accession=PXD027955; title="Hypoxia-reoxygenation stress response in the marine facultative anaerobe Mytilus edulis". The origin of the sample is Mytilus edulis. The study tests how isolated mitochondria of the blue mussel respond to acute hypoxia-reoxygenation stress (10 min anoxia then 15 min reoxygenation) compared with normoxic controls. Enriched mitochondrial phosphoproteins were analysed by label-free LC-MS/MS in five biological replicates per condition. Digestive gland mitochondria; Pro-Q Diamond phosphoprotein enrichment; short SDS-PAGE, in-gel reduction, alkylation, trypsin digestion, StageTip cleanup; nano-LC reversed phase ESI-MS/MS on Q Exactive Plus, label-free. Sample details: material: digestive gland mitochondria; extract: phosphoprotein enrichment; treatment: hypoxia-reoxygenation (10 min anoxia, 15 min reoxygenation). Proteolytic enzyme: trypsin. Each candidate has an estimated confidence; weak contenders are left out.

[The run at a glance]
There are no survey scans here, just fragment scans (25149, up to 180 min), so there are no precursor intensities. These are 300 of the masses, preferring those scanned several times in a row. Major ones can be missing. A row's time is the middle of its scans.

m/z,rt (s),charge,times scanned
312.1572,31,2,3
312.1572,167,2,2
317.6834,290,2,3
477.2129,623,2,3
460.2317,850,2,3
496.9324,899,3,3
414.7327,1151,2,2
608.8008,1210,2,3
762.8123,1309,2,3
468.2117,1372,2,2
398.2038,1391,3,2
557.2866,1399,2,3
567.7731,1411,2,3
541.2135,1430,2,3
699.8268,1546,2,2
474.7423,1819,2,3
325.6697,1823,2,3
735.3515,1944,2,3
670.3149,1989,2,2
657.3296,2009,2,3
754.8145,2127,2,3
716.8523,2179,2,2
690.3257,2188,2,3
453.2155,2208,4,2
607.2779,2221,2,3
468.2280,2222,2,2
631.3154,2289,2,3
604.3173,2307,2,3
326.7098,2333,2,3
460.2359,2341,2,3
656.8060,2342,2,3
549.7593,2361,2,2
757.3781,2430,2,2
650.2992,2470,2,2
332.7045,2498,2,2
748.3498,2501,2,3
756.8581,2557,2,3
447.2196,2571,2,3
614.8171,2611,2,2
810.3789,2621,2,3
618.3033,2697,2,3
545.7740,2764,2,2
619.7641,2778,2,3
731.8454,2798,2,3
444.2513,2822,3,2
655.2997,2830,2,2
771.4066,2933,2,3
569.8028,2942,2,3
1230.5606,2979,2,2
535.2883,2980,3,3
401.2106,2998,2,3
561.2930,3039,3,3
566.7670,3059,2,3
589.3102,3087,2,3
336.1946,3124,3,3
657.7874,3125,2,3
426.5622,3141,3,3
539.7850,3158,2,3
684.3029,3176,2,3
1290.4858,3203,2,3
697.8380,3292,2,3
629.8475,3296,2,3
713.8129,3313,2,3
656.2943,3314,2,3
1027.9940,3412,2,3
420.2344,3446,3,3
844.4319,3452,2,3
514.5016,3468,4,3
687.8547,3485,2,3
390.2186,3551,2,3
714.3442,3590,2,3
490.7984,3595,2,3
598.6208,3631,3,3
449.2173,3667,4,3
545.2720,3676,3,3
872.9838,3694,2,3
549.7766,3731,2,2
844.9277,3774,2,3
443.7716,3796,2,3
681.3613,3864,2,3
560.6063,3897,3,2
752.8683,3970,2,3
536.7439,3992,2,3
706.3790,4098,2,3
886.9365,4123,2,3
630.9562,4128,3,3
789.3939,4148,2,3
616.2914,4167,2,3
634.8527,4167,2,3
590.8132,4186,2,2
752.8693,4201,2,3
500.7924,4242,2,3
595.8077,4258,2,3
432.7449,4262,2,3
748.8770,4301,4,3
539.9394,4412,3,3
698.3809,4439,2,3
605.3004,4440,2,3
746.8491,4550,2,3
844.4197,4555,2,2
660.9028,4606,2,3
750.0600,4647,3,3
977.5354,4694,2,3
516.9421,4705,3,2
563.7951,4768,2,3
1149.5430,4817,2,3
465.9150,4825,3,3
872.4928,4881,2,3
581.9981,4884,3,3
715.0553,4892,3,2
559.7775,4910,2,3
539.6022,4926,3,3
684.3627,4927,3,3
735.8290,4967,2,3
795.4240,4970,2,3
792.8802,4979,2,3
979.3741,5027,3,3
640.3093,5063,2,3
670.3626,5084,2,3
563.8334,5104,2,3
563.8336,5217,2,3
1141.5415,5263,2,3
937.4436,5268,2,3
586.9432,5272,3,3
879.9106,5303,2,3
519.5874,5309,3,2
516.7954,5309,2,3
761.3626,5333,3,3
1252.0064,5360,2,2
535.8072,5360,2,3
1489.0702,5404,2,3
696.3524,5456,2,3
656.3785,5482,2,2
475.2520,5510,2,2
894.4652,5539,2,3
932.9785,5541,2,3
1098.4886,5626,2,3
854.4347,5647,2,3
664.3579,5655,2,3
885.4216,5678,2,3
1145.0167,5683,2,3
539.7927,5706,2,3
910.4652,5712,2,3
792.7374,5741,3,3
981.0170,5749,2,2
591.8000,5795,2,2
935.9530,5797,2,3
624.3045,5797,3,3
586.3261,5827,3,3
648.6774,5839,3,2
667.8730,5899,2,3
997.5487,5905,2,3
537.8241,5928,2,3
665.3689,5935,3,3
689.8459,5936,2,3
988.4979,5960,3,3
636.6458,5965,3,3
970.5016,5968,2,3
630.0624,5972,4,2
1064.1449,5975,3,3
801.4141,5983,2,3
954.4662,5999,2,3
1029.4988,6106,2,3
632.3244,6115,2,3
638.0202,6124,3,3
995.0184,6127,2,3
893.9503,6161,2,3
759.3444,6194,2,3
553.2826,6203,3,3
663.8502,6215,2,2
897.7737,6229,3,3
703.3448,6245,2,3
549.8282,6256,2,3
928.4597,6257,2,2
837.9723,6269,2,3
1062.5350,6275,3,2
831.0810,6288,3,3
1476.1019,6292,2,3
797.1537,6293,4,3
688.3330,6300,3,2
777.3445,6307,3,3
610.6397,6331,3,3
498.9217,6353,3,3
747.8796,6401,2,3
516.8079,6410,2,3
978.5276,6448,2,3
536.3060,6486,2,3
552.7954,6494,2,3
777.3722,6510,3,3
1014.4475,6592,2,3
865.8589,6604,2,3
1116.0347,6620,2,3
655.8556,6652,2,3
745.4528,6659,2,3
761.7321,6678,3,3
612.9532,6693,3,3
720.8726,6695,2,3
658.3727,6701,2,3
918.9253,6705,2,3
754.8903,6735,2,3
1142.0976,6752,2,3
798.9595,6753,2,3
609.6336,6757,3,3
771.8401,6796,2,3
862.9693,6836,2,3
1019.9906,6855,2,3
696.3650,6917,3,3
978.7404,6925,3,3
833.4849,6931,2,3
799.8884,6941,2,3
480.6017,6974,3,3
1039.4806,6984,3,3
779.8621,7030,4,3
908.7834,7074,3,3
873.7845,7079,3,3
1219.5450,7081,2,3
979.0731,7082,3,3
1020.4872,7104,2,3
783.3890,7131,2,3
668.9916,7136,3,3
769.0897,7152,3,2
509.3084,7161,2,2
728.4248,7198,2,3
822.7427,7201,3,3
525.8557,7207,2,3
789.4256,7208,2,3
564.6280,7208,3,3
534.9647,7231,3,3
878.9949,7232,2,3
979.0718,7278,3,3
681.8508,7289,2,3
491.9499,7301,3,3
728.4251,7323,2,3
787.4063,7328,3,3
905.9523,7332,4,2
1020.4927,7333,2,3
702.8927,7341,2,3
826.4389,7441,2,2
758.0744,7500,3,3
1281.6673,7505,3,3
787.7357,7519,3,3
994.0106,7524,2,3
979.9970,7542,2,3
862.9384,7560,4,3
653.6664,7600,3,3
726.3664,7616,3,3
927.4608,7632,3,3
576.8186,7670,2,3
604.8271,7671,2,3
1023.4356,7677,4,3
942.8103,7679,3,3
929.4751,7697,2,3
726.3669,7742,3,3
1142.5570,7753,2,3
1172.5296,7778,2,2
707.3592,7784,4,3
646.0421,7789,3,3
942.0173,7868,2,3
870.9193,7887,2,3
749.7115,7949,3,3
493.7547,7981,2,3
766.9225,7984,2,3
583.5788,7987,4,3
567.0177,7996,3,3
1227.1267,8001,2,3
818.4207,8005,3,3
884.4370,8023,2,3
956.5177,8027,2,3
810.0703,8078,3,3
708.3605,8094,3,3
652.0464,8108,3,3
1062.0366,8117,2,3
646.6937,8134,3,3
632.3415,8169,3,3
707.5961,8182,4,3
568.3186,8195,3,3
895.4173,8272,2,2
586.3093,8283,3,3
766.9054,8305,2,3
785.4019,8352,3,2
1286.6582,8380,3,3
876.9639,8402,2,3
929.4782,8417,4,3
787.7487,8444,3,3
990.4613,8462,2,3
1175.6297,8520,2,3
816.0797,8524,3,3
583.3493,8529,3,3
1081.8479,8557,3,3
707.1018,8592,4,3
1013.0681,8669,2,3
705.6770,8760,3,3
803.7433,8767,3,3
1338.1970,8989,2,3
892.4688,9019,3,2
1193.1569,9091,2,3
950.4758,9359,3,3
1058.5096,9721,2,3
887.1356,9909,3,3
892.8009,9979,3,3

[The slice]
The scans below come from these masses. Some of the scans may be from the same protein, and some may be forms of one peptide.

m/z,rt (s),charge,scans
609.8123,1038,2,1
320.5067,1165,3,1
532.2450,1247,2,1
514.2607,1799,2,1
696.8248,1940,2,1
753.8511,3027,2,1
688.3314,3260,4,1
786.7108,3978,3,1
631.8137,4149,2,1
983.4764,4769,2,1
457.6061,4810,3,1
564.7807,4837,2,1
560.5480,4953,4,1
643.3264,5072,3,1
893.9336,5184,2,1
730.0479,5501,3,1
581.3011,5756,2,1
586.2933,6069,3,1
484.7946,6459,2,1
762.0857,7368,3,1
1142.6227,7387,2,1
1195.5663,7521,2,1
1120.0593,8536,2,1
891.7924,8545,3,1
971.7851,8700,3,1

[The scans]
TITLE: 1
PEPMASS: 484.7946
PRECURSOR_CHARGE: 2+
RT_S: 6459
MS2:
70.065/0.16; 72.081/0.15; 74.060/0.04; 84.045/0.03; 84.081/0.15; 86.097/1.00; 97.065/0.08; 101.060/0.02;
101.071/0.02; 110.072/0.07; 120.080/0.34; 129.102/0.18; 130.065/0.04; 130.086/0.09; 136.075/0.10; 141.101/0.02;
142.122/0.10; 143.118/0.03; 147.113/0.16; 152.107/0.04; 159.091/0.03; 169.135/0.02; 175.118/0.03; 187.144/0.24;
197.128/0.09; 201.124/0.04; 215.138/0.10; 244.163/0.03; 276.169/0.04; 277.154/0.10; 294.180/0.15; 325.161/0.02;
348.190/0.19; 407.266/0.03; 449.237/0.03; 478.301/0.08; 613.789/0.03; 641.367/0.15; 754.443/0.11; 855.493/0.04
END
Rank 1: LTIYALFK
Reliability: 0.99
Annotated peaks: immonium T 74.06; immonium K-17 84.08; immonium L/I 86.10; immonium F 120.08; y1-18 129.10; y1-17 130.09; immonium Y 136.08; y1 147.11; a2 187.14; b2-18 197.13; b2 215.14; y2-18 276.17; y2-17 277.15; y2 294.18; internal-IYA 348.19; y3 407.27; internal-TIYA 449.24; y4 478.30; y5 641.37; y6 754.44; y7 855.49

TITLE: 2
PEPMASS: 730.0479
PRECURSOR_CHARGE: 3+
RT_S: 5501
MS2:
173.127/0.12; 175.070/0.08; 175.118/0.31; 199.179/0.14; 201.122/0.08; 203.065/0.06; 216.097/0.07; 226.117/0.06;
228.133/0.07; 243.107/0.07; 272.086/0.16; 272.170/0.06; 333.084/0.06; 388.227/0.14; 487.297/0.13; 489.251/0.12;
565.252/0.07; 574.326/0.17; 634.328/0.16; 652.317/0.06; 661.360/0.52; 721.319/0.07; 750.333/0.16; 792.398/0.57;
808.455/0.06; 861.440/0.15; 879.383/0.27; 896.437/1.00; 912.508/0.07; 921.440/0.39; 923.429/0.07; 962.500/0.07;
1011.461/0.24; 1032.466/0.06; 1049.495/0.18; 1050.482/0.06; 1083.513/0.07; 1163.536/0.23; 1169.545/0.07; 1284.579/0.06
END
Rank 1: LLKNEVQSLNQEMSSVVNR
Reliability: 0.99
Annotated peaks: internal-SL-28 173.13; internal-SS 175.07; y1 175.12; a2 199.18; internal-SL 201.12; internal-QS 216.10; internal-VQ 228.13; internal-NQ 243.11; y3 388.23; y4 487.30; y5 574.33; y6 661.36; y7 792.40; b7-17 808.46; b8 912.51; y8 921.44; y9-17 1032.47; y9 1049.50; y10 1163.54

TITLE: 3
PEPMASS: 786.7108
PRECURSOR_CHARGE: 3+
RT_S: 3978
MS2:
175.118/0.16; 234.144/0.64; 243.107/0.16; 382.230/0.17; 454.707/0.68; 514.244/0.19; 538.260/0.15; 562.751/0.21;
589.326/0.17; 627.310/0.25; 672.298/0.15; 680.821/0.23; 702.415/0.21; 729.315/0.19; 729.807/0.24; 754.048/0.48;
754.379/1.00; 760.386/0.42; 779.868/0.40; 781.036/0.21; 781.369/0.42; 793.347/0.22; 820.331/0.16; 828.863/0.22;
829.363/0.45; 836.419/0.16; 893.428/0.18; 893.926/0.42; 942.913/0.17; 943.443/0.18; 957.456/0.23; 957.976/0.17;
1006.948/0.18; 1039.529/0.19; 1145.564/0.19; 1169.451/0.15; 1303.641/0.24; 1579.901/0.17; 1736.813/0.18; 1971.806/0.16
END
Rank 1: RRS(+79.97)ATQQFSAEDQALNQISK
Reliability: 0.90
Close rivals: RRSAT(+79.97)QQFSAEDQALNQISK - 0.05
Annotated peaks (top candidate): y2 234.14; internal-NQ 243.11; b3-98 382.23; b7^2 454.71; b9-18^2 562.75; y5 589.33; y6 702.42; b12^2 729.32; precursor-98^3 754.05; precursor-98^3 isotope 754.38; b14-98^2 779.87; precursor-17^3 781.04; y14-17^2 781.37; b13^2 793.35; b14-17^2 820.33; b14^2 828.86; b15-98^2 836.42; b16-98^2 893.43; b17-98^2 957.46; y10 1145.56; y12 1303.64

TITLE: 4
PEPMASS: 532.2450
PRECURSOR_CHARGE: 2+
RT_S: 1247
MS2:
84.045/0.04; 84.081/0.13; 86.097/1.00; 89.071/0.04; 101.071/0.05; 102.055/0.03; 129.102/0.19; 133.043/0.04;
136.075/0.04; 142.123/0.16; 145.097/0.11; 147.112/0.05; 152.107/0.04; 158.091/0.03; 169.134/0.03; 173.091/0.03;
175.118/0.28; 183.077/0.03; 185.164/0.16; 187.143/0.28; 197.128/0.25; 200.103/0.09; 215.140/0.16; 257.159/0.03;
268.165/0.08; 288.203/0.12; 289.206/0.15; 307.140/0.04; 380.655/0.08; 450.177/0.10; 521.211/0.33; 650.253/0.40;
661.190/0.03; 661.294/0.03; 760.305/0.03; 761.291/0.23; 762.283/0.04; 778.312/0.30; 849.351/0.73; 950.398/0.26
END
Rank 1: ITAQEAC(+57.02)DR
Reliability: 0.99
Annotated peaks: immonium E-18 84.05; immonium L/I 86.10; immonium Q 101.07; immonium E 102.06; immonium C(cam) 133.04; internal-TA-28 145.10; y1-17 158.09; internal-TA 173.09; y1 175.12; a2 187.14; b2-18 197.13; internal-AQ 200.10; b2 215.14; b3-18 268.17; y6-18^2 380.66; y3 450.18; y4 521.21; y5 650.25; y6-18 760.31; y6-17 761.29; y6 778.31; y7 849.35; y8 950.40

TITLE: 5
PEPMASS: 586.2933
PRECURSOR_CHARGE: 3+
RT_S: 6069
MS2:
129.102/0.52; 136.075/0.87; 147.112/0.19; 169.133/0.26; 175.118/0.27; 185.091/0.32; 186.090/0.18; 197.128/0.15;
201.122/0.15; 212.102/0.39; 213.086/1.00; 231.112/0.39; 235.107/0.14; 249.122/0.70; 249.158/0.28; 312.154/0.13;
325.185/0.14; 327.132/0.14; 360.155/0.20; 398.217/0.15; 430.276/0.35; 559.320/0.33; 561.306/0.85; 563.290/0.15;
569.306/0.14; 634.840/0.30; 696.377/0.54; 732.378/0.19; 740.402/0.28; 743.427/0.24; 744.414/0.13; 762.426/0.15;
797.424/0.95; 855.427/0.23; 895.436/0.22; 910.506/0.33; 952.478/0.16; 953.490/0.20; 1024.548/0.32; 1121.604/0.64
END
Rank 1: EFPDFPNITHEGVVR
Reliability: 0.99
Annotated peaks: y1 175.12; internal-PD-28 185.09; internal-PN 212.10; internal-PD 213.09; a2 249.12; internal-PNI 325.19; internal-FPD 360.16; y4 430.28; y5 559.32; y10^2 561.31; internal-PNITH 563.29; y11^2 634.84; y6 696.38; y7 797.42; y8 910.51; y9 1024.55; y10 1121.60

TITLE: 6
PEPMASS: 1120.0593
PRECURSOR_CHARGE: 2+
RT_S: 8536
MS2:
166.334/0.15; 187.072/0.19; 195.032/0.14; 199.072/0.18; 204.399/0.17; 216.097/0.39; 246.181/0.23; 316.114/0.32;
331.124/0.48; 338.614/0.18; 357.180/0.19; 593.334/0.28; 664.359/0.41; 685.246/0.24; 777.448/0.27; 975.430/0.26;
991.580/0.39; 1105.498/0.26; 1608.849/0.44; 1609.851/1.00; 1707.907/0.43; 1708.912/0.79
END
Rank 1: SQDAEVGDGTTSVTLLAGEFLK selected as M+1
Reliability: 0.90
Annotated peaks: internal-DA 187.07; b2-17 199.07; b2 216.10; internal-DAE 316.11; b3 331.12; y5 593.33; y6 664.36; y7 777.45; y9 991.58; y16 1608.85; y16 isotope 1609.85; y17 1707.91; y17 isotope 1708.91

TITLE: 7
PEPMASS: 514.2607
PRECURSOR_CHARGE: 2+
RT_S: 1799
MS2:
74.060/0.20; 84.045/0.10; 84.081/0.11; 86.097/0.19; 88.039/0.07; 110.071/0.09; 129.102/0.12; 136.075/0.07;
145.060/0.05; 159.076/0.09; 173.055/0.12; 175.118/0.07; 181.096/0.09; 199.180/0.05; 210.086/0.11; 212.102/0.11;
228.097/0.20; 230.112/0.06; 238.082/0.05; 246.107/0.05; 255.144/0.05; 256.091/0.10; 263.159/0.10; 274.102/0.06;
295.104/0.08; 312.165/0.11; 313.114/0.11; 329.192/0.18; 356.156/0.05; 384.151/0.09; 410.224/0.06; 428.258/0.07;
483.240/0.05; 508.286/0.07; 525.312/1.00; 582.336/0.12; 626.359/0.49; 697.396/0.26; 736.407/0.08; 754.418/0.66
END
Rank 1: DGTGATPVGPR
Reliability: 0.99
Annotated peaks: immonium T 74.06; a1 88.04; a2 145.06; internal-GT 159.08; b2 173.06; y1 175.12; internal-TGA-18 212.10; internal-TGA 230.11; a3 246.11; y2-17 255.14; b3-18 256.09; y5^2 263.16; b3 274.10; y3-17 312.17; b4-18 313.11; y3 329.19; b5-18 384.15; y4 428.26; y5-17 508.29; y5 525.31; y6 626.36; y7 697.40; y8-18 736.41; y8 754.42

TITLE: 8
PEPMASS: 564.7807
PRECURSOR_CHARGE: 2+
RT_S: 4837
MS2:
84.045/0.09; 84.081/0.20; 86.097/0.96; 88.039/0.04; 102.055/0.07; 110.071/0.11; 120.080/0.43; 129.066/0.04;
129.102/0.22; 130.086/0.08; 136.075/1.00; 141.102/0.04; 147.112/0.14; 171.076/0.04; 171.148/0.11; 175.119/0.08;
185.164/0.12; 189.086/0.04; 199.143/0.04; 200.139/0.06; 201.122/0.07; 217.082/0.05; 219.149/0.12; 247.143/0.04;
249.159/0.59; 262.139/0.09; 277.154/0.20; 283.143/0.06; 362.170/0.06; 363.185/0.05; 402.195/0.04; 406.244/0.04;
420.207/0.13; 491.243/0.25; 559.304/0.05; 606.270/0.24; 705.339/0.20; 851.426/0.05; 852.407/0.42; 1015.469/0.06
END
Rank 1: LYFVDAGTDK
Reliability: 0.99
Annotated peaks: immonium K-17 84.08; immonium L/I 86.10; immonium D 88.04; immonium F 120.08; internal-AG 129.07; y1-18 129.10; y1-17 130.09; immonium Y 136.08; y1 147.11; internal-TD-28 189.09; internal-TD 217.08; internal-FV-28 219.15; internal-FV 247.14; a2 249.16; y2 262.14; b2 277.15; internal-FVD 362.17; y3 363.19; y4-18 402.20; y4 420.21; y5 491.24; y6 606.27; y7 705.34; y8 852.41; y9 1015.47

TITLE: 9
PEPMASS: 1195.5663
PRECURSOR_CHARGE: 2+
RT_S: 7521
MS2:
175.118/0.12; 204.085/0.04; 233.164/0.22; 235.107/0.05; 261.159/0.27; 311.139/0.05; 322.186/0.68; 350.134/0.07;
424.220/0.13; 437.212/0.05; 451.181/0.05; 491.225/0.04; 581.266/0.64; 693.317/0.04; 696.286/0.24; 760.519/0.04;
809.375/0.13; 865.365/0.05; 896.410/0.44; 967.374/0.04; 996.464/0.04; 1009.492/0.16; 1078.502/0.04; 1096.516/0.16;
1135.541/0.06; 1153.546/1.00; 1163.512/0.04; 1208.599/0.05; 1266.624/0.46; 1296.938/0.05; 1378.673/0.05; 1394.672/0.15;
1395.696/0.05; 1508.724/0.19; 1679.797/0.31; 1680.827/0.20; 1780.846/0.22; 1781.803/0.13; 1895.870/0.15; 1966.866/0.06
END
Rank 1: LFYADTGNNQIGSLSLDGSDFR
Reliability: 0.99
Annotated peaks: y1 175.12; a2 233.16; internal-YA 235.11; b2 261.16; internal-FY 311.14; y2 322.19; internal-YAD 350.13; b3 424.22; y3 437.21; internal-YADT 451.18; y5 581.27; b6-18 693.32; y6 696.29; y7 809.38; b8-17 865.37; y8 896.41; y9 1009.49; y10-18 1078.50; y10 1096.52; y11-18 1135.54; y11 1153.55; y12 1266.62; y13 1394.67; y14 1508.72; y16 1679.80; y17 1780.85; y18 1895.87

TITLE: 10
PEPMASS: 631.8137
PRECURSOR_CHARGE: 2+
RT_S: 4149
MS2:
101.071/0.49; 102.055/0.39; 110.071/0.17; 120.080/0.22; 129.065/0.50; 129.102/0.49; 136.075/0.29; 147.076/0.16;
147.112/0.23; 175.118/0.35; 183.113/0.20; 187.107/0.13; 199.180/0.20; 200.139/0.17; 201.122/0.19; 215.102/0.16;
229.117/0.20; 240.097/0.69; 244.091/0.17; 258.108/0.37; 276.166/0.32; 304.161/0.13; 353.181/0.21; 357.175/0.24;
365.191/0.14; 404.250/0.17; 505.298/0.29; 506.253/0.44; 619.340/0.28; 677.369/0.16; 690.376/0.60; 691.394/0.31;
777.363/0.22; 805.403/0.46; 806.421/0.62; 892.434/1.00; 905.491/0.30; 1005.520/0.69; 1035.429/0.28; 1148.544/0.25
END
Rank 1: EQLSDAITETR
Reliability: 0.99
Annotated peaks: immonium Q 101.07; a1 102.06; y1 175.12; internal-LS-18 183.11; internal-LS 201.12; b2-18 240.10; b2 258.11; y2 276.17; b3-18 353.18; y4 506.25; y5 619.34; y6 690.38; y7 805.40; y8 892.43; y9 1005.52
Probable second peptide in the scan: IDQVDSVTGSLK, charge 2, m/z 631.33; its peaks: y1 147.11; b2 229.12; b3 357.18; y4 404.25; y5 505.30; y7 691.39; y8 806.42; y9 905.49

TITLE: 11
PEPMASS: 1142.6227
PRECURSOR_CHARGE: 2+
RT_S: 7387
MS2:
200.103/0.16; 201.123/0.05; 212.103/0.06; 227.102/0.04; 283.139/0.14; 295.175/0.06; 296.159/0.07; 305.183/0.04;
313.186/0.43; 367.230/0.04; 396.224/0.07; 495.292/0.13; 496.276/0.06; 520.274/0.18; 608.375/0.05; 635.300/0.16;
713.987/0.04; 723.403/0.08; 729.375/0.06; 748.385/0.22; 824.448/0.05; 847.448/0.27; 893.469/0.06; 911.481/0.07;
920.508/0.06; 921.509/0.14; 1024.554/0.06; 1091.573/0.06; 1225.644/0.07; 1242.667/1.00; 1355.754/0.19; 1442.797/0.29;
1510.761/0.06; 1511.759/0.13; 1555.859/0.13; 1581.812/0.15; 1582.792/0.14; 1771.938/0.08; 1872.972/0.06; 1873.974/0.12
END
Rank 1: QAIVTTDLSLPNAIVLDTNTGK
Reliability: 0.99
Annotated peaks: b2 200.10; internal-VT 201.12; internal-PN 212.10; internal-PNA 283.14; b3-18 295.18; b3-17 296.16; y3 305.18; b3 313.19; internal-LPNA 396.22; b5-18 495.29; b5-17 496.28; y5 520.27; internal-PNAIVL 608.38; y6 635.30; b7 729.38; y7 748.39; b8-18 824.45; y8 847.45; b9-18 911.48; b10-18 1024.55; y12-17 1225.64; y12 1242.67; y13 1355.75; y14 1442.80; y15 1555.86; y17 1771.94; y18 1872.97; y18 isotope 1873.97

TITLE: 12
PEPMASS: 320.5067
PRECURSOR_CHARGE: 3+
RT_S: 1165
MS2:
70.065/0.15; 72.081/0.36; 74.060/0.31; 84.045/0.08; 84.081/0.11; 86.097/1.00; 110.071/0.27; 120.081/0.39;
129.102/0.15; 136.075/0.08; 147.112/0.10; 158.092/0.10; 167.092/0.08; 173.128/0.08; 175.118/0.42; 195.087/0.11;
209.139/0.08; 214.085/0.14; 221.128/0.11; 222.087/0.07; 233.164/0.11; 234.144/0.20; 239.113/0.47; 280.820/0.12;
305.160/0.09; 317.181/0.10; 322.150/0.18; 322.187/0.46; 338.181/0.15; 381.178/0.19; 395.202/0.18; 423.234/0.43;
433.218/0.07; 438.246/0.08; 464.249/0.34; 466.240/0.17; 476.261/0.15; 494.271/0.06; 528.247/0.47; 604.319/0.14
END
Rank 1: THVGAATFR
Reliability: 0.99
Annotated peaks: immonium V 72.08; a1 74.06; immonium H 110.07; immonium F 120.08; y1-17 158.09; y1 175.12; b2 239.11; y2-17 305.16; y2 322.19; b3 338.18; b4 395.20; y3 423.23; a5 438.25; b5 466.24; y4-18 476.26; y4 494.27; y6-18 604.32

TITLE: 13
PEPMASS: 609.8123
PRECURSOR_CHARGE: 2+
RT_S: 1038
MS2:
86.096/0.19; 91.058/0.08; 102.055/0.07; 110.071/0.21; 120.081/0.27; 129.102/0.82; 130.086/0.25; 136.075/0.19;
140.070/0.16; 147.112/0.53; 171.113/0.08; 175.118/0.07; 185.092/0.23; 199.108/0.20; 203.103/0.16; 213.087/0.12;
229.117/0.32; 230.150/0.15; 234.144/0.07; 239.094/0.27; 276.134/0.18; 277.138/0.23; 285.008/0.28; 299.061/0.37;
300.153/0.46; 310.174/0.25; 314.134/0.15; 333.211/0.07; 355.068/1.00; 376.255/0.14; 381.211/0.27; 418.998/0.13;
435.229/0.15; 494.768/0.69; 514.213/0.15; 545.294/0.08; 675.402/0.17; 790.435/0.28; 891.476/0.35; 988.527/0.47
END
Rank 1: ETPTDAEVTKK
Reliability: 0.99
Annotated peaks: a1 102.06; y1-18 129.10; y1-17 130.09; y1 147.11; a2 203.10; b2-18 213.09; a3 300.15; internal-PTD 314.13; y3 376.26; y9^2 494.77; internal-PTDAE 514.21; y10^2 545.29; y6 675.40; y7 790.44; y8 891.48; y9 988.53

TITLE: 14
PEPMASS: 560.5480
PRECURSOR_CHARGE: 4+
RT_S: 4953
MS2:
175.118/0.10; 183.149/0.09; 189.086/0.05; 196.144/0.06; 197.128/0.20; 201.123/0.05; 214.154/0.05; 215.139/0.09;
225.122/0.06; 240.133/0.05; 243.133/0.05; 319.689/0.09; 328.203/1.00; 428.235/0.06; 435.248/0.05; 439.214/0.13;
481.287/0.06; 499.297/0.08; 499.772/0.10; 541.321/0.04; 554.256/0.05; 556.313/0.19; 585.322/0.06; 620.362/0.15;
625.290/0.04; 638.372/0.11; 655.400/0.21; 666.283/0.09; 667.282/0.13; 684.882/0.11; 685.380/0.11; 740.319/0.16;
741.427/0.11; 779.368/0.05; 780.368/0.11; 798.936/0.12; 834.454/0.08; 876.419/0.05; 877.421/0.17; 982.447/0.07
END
Rank 1: QLDTNADLEKIEVDPINRR
Reliability: 0.99
Annotated peaks: y1 175.12; a2 214.15; internal-LE-28 215.14; b2-17 225.12; internal-LE 243.13; y5-17^2 319.69; y5^2 328.20; y3-17 428.24; y7^2 435.25; internal-PINR 481.29; y8^2 499.77; y4-17 541.32; b5-18 554.26; y9^2 556.31; y10^2 620.36; b6-18 625.29; y5-17 638.37; y5 655.40; y11^2 684.88; y11^2 isotope 685.38; b7-18 740.32; y12^2 741.43; y13^2 798.94; y14^2 834.45; b9-18 982.45

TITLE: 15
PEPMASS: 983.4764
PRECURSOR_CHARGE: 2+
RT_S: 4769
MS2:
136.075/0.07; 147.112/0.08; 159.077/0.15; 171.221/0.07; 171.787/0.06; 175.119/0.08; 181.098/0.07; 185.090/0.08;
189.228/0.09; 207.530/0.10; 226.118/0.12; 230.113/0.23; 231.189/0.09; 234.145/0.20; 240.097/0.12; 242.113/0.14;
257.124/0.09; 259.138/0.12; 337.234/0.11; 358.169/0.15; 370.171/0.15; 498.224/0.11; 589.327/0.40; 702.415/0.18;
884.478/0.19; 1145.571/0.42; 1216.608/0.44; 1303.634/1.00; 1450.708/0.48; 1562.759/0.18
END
Against scan 3, this peptide measures about 392.17 Da lighter. The peaks in common include that scan's y2, y5, y6, y10 and y12.
Rank 1: SATQQFSAEDQALNQISK
Reliability: 0.99
Annotated peaks: y1 147.11; b2 159.08; internal-TQ 230.11; y2 234.15; b3-18 242.11; internal-QQ 257.12; internal-TQQ 358.17; b4-18 370.17; b5-18 498.22; y5 589.33; y6 702.42; y8-17 884.48; y10 1145.57; y11 1216.61; y12 1303.63; y13 1450.71

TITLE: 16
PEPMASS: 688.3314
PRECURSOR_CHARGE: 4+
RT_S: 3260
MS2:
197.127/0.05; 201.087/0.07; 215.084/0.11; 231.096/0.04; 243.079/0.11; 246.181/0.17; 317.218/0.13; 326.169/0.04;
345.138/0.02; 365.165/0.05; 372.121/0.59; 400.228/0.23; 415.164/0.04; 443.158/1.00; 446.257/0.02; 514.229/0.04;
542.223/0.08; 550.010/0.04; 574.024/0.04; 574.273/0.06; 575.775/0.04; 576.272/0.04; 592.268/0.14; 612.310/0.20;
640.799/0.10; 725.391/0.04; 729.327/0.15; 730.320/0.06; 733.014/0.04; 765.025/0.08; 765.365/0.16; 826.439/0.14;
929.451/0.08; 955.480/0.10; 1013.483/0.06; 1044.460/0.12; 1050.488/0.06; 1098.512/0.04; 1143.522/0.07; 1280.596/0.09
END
Rank 1: ITENPPSSNSGSSIVHVDSIHGSGSER
Reliability: 0.90
Annotated peaks: b2-18 197.13; b3-18 326.17; internal-TEN 345.14; y7^2 365.17; y10-17^2 514.23; y6 592.27; y12^2 640.80; y7 729.33; y23^3 765.03; y23^3 isotope 765.37; y9 929.45; y10 1044.46; y22^2 1098.51; y11 1143.52; y12 1280.60

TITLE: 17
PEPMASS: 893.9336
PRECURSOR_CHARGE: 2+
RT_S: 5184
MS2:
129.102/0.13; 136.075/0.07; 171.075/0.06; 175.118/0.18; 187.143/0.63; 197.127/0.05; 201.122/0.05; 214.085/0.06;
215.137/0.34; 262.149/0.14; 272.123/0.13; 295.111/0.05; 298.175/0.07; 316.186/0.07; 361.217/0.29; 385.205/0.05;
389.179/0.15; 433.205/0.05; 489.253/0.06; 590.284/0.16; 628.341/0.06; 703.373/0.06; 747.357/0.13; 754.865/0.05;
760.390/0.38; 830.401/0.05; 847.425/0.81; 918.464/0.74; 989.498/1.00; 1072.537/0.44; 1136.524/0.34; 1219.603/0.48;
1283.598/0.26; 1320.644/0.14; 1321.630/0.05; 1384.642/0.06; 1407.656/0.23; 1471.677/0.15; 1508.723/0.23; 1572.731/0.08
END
Rank 1: TITSTFM(+15.99)AASGLNDVSR
Reliability: 0.99
Annotated peaks: y1 175.12; a2 187.14; b2-18 197.13; b2 215.14; y2 262.15; internal-FM(+15.99) 295.11; b3-18 298.18; b3 316.19; y3 361.22; b4-18 385.21; y5 590.28; y6 703.37; y7 760.39; y8-17 830.40; y8 847.43; y9 918.46; y10 989.50; y11-64 1072.54; y11 1136.52; y12-64 1219.60; y12 1283.60; y13-64 1320.64; y13 1384.64; y14 1471.68; y15-64 1508.72; y15 1572.73

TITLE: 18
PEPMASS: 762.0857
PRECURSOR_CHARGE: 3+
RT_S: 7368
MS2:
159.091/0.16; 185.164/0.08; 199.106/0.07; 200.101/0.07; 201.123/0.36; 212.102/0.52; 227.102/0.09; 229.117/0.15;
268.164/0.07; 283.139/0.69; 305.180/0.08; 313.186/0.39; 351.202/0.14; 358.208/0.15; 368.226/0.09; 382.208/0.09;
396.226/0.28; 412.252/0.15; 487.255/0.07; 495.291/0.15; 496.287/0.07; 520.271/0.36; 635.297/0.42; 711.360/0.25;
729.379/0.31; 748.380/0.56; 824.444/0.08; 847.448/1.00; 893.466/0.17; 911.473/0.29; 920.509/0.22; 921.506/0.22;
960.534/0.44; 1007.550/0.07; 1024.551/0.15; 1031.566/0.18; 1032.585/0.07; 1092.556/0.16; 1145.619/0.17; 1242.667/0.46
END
The same neutral mass as scan 11, in a different charge state and at about the same time. Recurring here: scan 11's b3, b7, y3, y5, y6, y7, y8 and y12.
Rank 1: QAIVTTDLSLPNAIVLDTNTGK
Reliability: 0.99
Annotated peaks: b2 200.10; internal-VT 201.12; internal-PN 212.10; internal-DL 229.12; internal-PNA 283.14; y3 305.18; b3 313.19; internal-LPNA 396.23; b4 412.25; b5-18 495.29; y5 520.27; y6 635.30; b7-18 711.36; b7 729.38; y7 748.38; b8-18 824.44; y8 847.45; b9-18 911.47; y9 960.53; b10-18 1024.55; y10 1031.57; y11 1145.62; y12 1242.67

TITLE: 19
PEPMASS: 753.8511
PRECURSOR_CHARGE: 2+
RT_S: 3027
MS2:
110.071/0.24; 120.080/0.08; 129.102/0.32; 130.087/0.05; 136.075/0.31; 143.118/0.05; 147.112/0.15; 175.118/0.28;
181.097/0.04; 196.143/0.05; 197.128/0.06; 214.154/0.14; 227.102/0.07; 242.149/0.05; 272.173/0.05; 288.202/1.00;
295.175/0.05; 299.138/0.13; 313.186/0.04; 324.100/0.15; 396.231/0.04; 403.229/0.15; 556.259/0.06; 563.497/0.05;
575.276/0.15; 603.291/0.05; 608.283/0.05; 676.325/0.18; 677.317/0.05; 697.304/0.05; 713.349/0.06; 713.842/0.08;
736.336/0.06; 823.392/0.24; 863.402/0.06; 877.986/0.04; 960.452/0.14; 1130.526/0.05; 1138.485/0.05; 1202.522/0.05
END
Rank 1: QLASM(+15.99)HFTGDDIR
Reliability: 0.99
Annotated peaks: immonium H 110.07; immonium F 120.08; y1 175.12; a2 214.15; b2 242.15; y2 288.20; b3-18 295.18; b3 313.19; y3 403.23; y5 575.28; y6 676.33; y7 823.39; y8 960.45; y10-64 1130.53

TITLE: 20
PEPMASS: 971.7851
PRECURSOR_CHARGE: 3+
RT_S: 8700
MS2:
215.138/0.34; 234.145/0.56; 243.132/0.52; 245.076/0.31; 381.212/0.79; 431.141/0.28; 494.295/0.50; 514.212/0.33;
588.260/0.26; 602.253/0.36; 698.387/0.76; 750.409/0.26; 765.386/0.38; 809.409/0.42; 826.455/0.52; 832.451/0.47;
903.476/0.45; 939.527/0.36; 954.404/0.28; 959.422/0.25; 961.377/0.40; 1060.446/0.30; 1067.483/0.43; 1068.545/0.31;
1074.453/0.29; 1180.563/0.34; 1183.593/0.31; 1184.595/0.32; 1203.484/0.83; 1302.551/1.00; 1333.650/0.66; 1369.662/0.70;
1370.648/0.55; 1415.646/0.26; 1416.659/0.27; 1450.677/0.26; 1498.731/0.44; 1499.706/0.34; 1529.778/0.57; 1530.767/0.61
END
Rank 1: IEGDGTKEEDEVIEGEDEIQGFIFSK
Reliability: 0.99
Annotated peaks: a2 215.14; y2 234.15; b2 243.13; internal-ED 245.08; y3 381.21; internal-EGED 431.14; y4 494.30; b11^2 602.25; y6 698.39; y7-17 809.41; y7 826.46; y8 939.53; b9 959.42; b10 1074.45; y10 1183.59; y10 isotope 1184.60; b11 1203.48; b12 1302.55; y12 1369.66; b13 1415.65; b13 isotope 1416.66

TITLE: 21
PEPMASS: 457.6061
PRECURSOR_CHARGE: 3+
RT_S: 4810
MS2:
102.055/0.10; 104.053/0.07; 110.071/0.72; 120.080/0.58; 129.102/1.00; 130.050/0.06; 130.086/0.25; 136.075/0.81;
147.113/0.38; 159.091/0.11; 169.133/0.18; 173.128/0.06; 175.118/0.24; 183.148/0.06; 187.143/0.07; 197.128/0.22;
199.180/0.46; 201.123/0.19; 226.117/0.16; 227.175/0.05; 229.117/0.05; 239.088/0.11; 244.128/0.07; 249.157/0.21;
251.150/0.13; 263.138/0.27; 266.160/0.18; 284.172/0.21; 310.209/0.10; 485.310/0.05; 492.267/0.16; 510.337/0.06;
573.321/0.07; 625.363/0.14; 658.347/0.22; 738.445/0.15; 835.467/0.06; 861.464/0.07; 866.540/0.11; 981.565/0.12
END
Rank 1: ILYDKLDILHK
Reliability: 0.99
Annotated peaks: immonium H 110.07; y1-18 129.10; y1-17 130.09; immonium Y 136.08; y1 147.11; a2 199.18; internal-LD-28 201.12; b2 227.18; internal-LD 229.12; internal-DK 244.13; internal-LH 251.15; y2-18 266.16; y2 284.17; y4 510.34; y5 625.36; y6 738.45; b7 861.46; y7 866.54; y8 981.57

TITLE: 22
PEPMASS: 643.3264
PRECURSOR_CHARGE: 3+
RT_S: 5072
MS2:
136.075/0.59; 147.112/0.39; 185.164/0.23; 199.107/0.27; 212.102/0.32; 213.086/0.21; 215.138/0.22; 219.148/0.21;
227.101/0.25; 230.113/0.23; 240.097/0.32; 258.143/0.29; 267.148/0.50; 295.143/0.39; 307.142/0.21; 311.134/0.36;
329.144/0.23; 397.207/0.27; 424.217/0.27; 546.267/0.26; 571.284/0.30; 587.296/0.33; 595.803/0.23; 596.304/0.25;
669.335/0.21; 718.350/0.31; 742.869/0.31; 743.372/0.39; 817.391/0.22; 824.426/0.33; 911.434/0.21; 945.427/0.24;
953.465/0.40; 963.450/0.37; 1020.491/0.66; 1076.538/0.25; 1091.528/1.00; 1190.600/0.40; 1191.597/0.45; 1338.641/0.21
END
Rank 1: VLIEDYNKETSQFSVR
Reliability: 0.60
Close rivals: something unlisted - 0.40
Annotated peaks: immonium Y 136.08; a2 185.16; y7 824.43; y8 953.47

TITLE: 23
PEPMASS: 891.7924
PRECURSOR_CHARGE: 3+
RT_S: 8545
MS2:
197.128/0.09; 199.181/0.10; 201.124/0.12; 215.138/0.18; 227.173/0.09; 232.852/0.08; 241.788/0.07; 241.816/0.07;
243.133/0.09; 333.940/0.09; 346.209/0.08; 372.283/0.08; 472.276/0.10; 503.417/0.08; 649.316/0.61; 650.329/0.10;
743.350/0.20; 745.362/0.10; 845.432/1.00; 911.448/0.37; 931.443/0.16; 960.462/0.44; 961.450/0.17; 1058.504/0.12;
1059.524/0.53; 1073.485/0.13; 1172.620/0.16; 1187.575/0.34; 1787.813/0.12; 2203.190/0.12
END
Rank 1: ILGDTNEPAFQIEAIVDPVSSEAQK selected as M+2
Reliability: 0.90
Annotated peaks: internal-PV 197.13; a2 199.18; internal-IE-28 215.14; b2 227.17; internal-IE 243.13; y3 346.21; y6 649.32; b7 743.35; y8 845.43; b9 911.45; y9 960.46; b10 1058.50; y10 1059.52; y11 1172.62

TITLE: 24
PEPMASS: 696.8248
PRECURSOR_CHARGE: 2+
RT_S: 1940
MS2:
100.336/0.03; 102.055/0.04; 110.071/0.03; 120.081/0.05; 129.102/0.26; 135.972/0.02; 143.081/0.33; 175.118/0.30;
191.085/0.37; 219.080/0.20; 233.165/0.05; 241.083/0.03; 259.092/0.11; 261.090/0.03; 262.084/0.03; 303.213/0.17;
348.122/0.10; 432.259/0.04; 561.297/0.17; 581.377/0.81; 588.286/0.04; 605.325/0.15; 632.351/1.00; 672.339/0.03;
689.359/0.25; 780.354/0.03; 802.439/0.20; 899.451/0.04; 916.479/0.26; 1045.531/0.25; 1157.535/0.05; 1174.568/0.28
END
Rank 1: SMEENLQEEKR
Reliability: 0.99
Annotated peaks: immonium E 102.06; y1 175.12; a2 191.09; b2 219.08; internal-EE-18 241.08; internal-EE 259.09; internal-ME 261.09; y2 303.21; b3 348.12; y3 432.26; y4 561.30; y5 689.36; y6 802.44; y7-17 899.45; y7 916.48; y8 1045.53; y9-17 1157.54; y9 1174.57

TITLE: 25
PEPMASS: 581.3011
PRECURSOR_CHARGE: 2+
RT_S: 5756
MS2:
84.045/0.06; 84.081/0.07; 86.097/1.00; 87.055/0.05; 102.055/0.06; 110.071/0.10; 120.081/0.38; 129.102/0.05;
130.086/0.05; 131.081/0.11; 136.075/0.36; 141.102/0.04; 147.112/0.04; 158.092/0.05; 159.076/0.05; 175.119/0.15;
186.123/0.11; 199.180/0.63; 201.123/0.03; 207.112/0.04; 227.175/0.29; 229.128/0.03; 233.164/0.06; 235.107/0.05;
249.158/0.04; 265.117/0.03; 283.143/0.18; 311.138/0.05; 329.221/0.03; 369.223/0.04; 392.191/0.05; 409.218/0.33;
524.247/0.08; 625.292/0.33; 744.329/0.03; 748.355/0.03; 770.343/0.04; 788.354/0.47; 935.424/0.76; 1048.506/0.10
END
Rank 1: LLFYTDYAR
Reliability: 0.99
Annotated peaks: immonium L/I 86.10; immonium F 120.08; immonium Y 136.08; y1-17 158.09; y1 175.12; a2 199.18; internal-YA-28 207.11; b2 227.18; y2-17 229.13; internal-YA 235.11; internal-YT 265.12; internal-FY-28 283.14; internal-FY 311.14; y3-17 392.19; y3 409.22; y4 524.25; y5 625.29; y6-18 770.34; y6 788.35; y7 935.42; y8 1048.51

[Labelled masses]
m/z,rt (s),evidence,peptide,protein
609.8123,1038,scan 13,ETPTDAEVTKK,Golgin subfamily A member 5 (A0A8S3Q686)
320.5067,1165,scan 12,THVGAATFR,LRP5_6 (A0A8S3TL55)
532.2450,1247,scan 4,ITAQEAC(+57.02)DR,ECI2 (A0A8S3TGI2)
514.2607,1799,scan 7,DGTGATPVGPR,a variant or close relative of LRP5_6 (A0A8S3TL55)
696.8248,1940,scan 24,SMEENLQEEKR,Golgin subfamily A member 5 (A0A8S3Q686)
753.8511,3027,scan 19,QLASM(+15.99)HFTGDDIR,LRP5_6 (A0A8S3TL55)
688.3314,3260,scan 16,ITENPPSSNSGSSIVHVDSIHGSGSER,Golgin subfamily A member 5 (A0A8S3Q686)
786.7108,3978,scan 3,RRS(+79.97)ATQQFSAEDQALNQISK (site uncertain),Leucine-rich repeat flightless-interacting protein 2 (A0A8S3U5X9)
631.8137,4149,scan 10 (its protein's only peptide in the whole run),EQLSDAITETR,CHCHD3 (A0A8S3UF83) (rests on one peptide)
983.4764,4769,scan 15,SATQQFSAEDQALNQISK,Leucine-rich repeat flightless-interacting protein 2 (A0A8S3U5X9)
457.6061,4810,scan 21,ILYDKLDILHK,T-complex protein 1 subunit eta (A0A8S3SY81)
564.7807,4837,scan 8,LYFVDAGTDK,LRP5_6 (A0A8S3TL55)
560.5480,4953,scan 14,QLDTNADLEKIEVDPINRR,LRP5_6 (A0A8S3TL55)
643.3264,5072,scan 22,VLIEDYNKETSQFSVR (uncertain),"Adenylate cyclase type 9 (A0A8S3RER8), if the peptide is right"
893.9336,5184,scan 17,TITSTFM(+15.99)AASGLNDVSR,Adenylate cyclase type 9 (A0A8S3RER8)
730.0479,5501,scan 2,LLKNEVQSLNQEMSSVVNR,Golgin subfamily A member 5 (A0A8S3Q686)
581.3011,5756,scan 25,LLFYTDYAR,LRP5_6 (A0A8S3TL55)
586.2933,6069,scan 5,EFPDFPNITHEGVVR,PrlC (A0A8S3PS05)
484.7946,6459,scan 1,LTIYALFK,ECI2 (A0A8S3TGI2)
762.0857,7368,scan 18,QAIVTTDLSLPNAIVLDTNTGK,LRP5_6 (A0A8S3TL55)
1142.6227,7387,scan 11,QAIVTTDLSLPNAIVLDTNTGK,LRP5_6 (A0A8S3TL55)
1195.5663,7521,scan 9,LFYADTGNNQIGSLSLDGSDFR,LRP5_6 (A0A8S3TL55)
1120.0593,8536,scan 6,SQDAEVGDGTTSVTLLAGEFLK selected as M+1,T-complex protein 1 subunit eta (A0A8S3SY81)
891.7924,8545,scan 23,ILGDTNEPAFQIEAIVDPVSSEAQK selected as M+2,HUGT (A0A8S3T7P7)
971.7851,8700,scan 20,IEGDGTKEEDEVIEGEDEIQGFIFSK,HUGT (A0A8S3T7P7)

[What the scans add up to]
- Scans 1 and 4: 2 peptides of ECI2 (MEDL_45524, A0A8S3TGI2). These scans cover residues 61-68 and 304-312 of its 393 residues.
- Scans 2, 13, 16 and 24: 4 peptides of Golgin subfamily A member 5 (MEDL_7159, A0A8S3Q686). These scans cover residues 172-198, 250-268, 515-525 and 658-668 of its 732 residues.
- Scans 3 and 15: 2 peptides of Leucine-rich repeat flightless-interacting protein 2 (MEDL_53540, A0A8S3U5X9). These scans cover residues 8-27 of its 391 residues.
- Scans 6 and 21: 2 peptides of T-complex protein 1 subunit eta (MEDL_37744, A0A8S3SY81). These scans cover residues 84-105 and 272-282 of its 542 residues.
- Scans 7, 8, 9, 11, 12, 14, 18, 19 and 25: 8 peptides of LRP5_6 (MEDL_45091, A0A8S3TL55) or of its close relatives.
- Scans 20 and 23: 2 peptides of HUGT (MEDL_42538, A0A8S3T7P7). These scans cover residues 219-244 and 925-949 of its 1215 residues.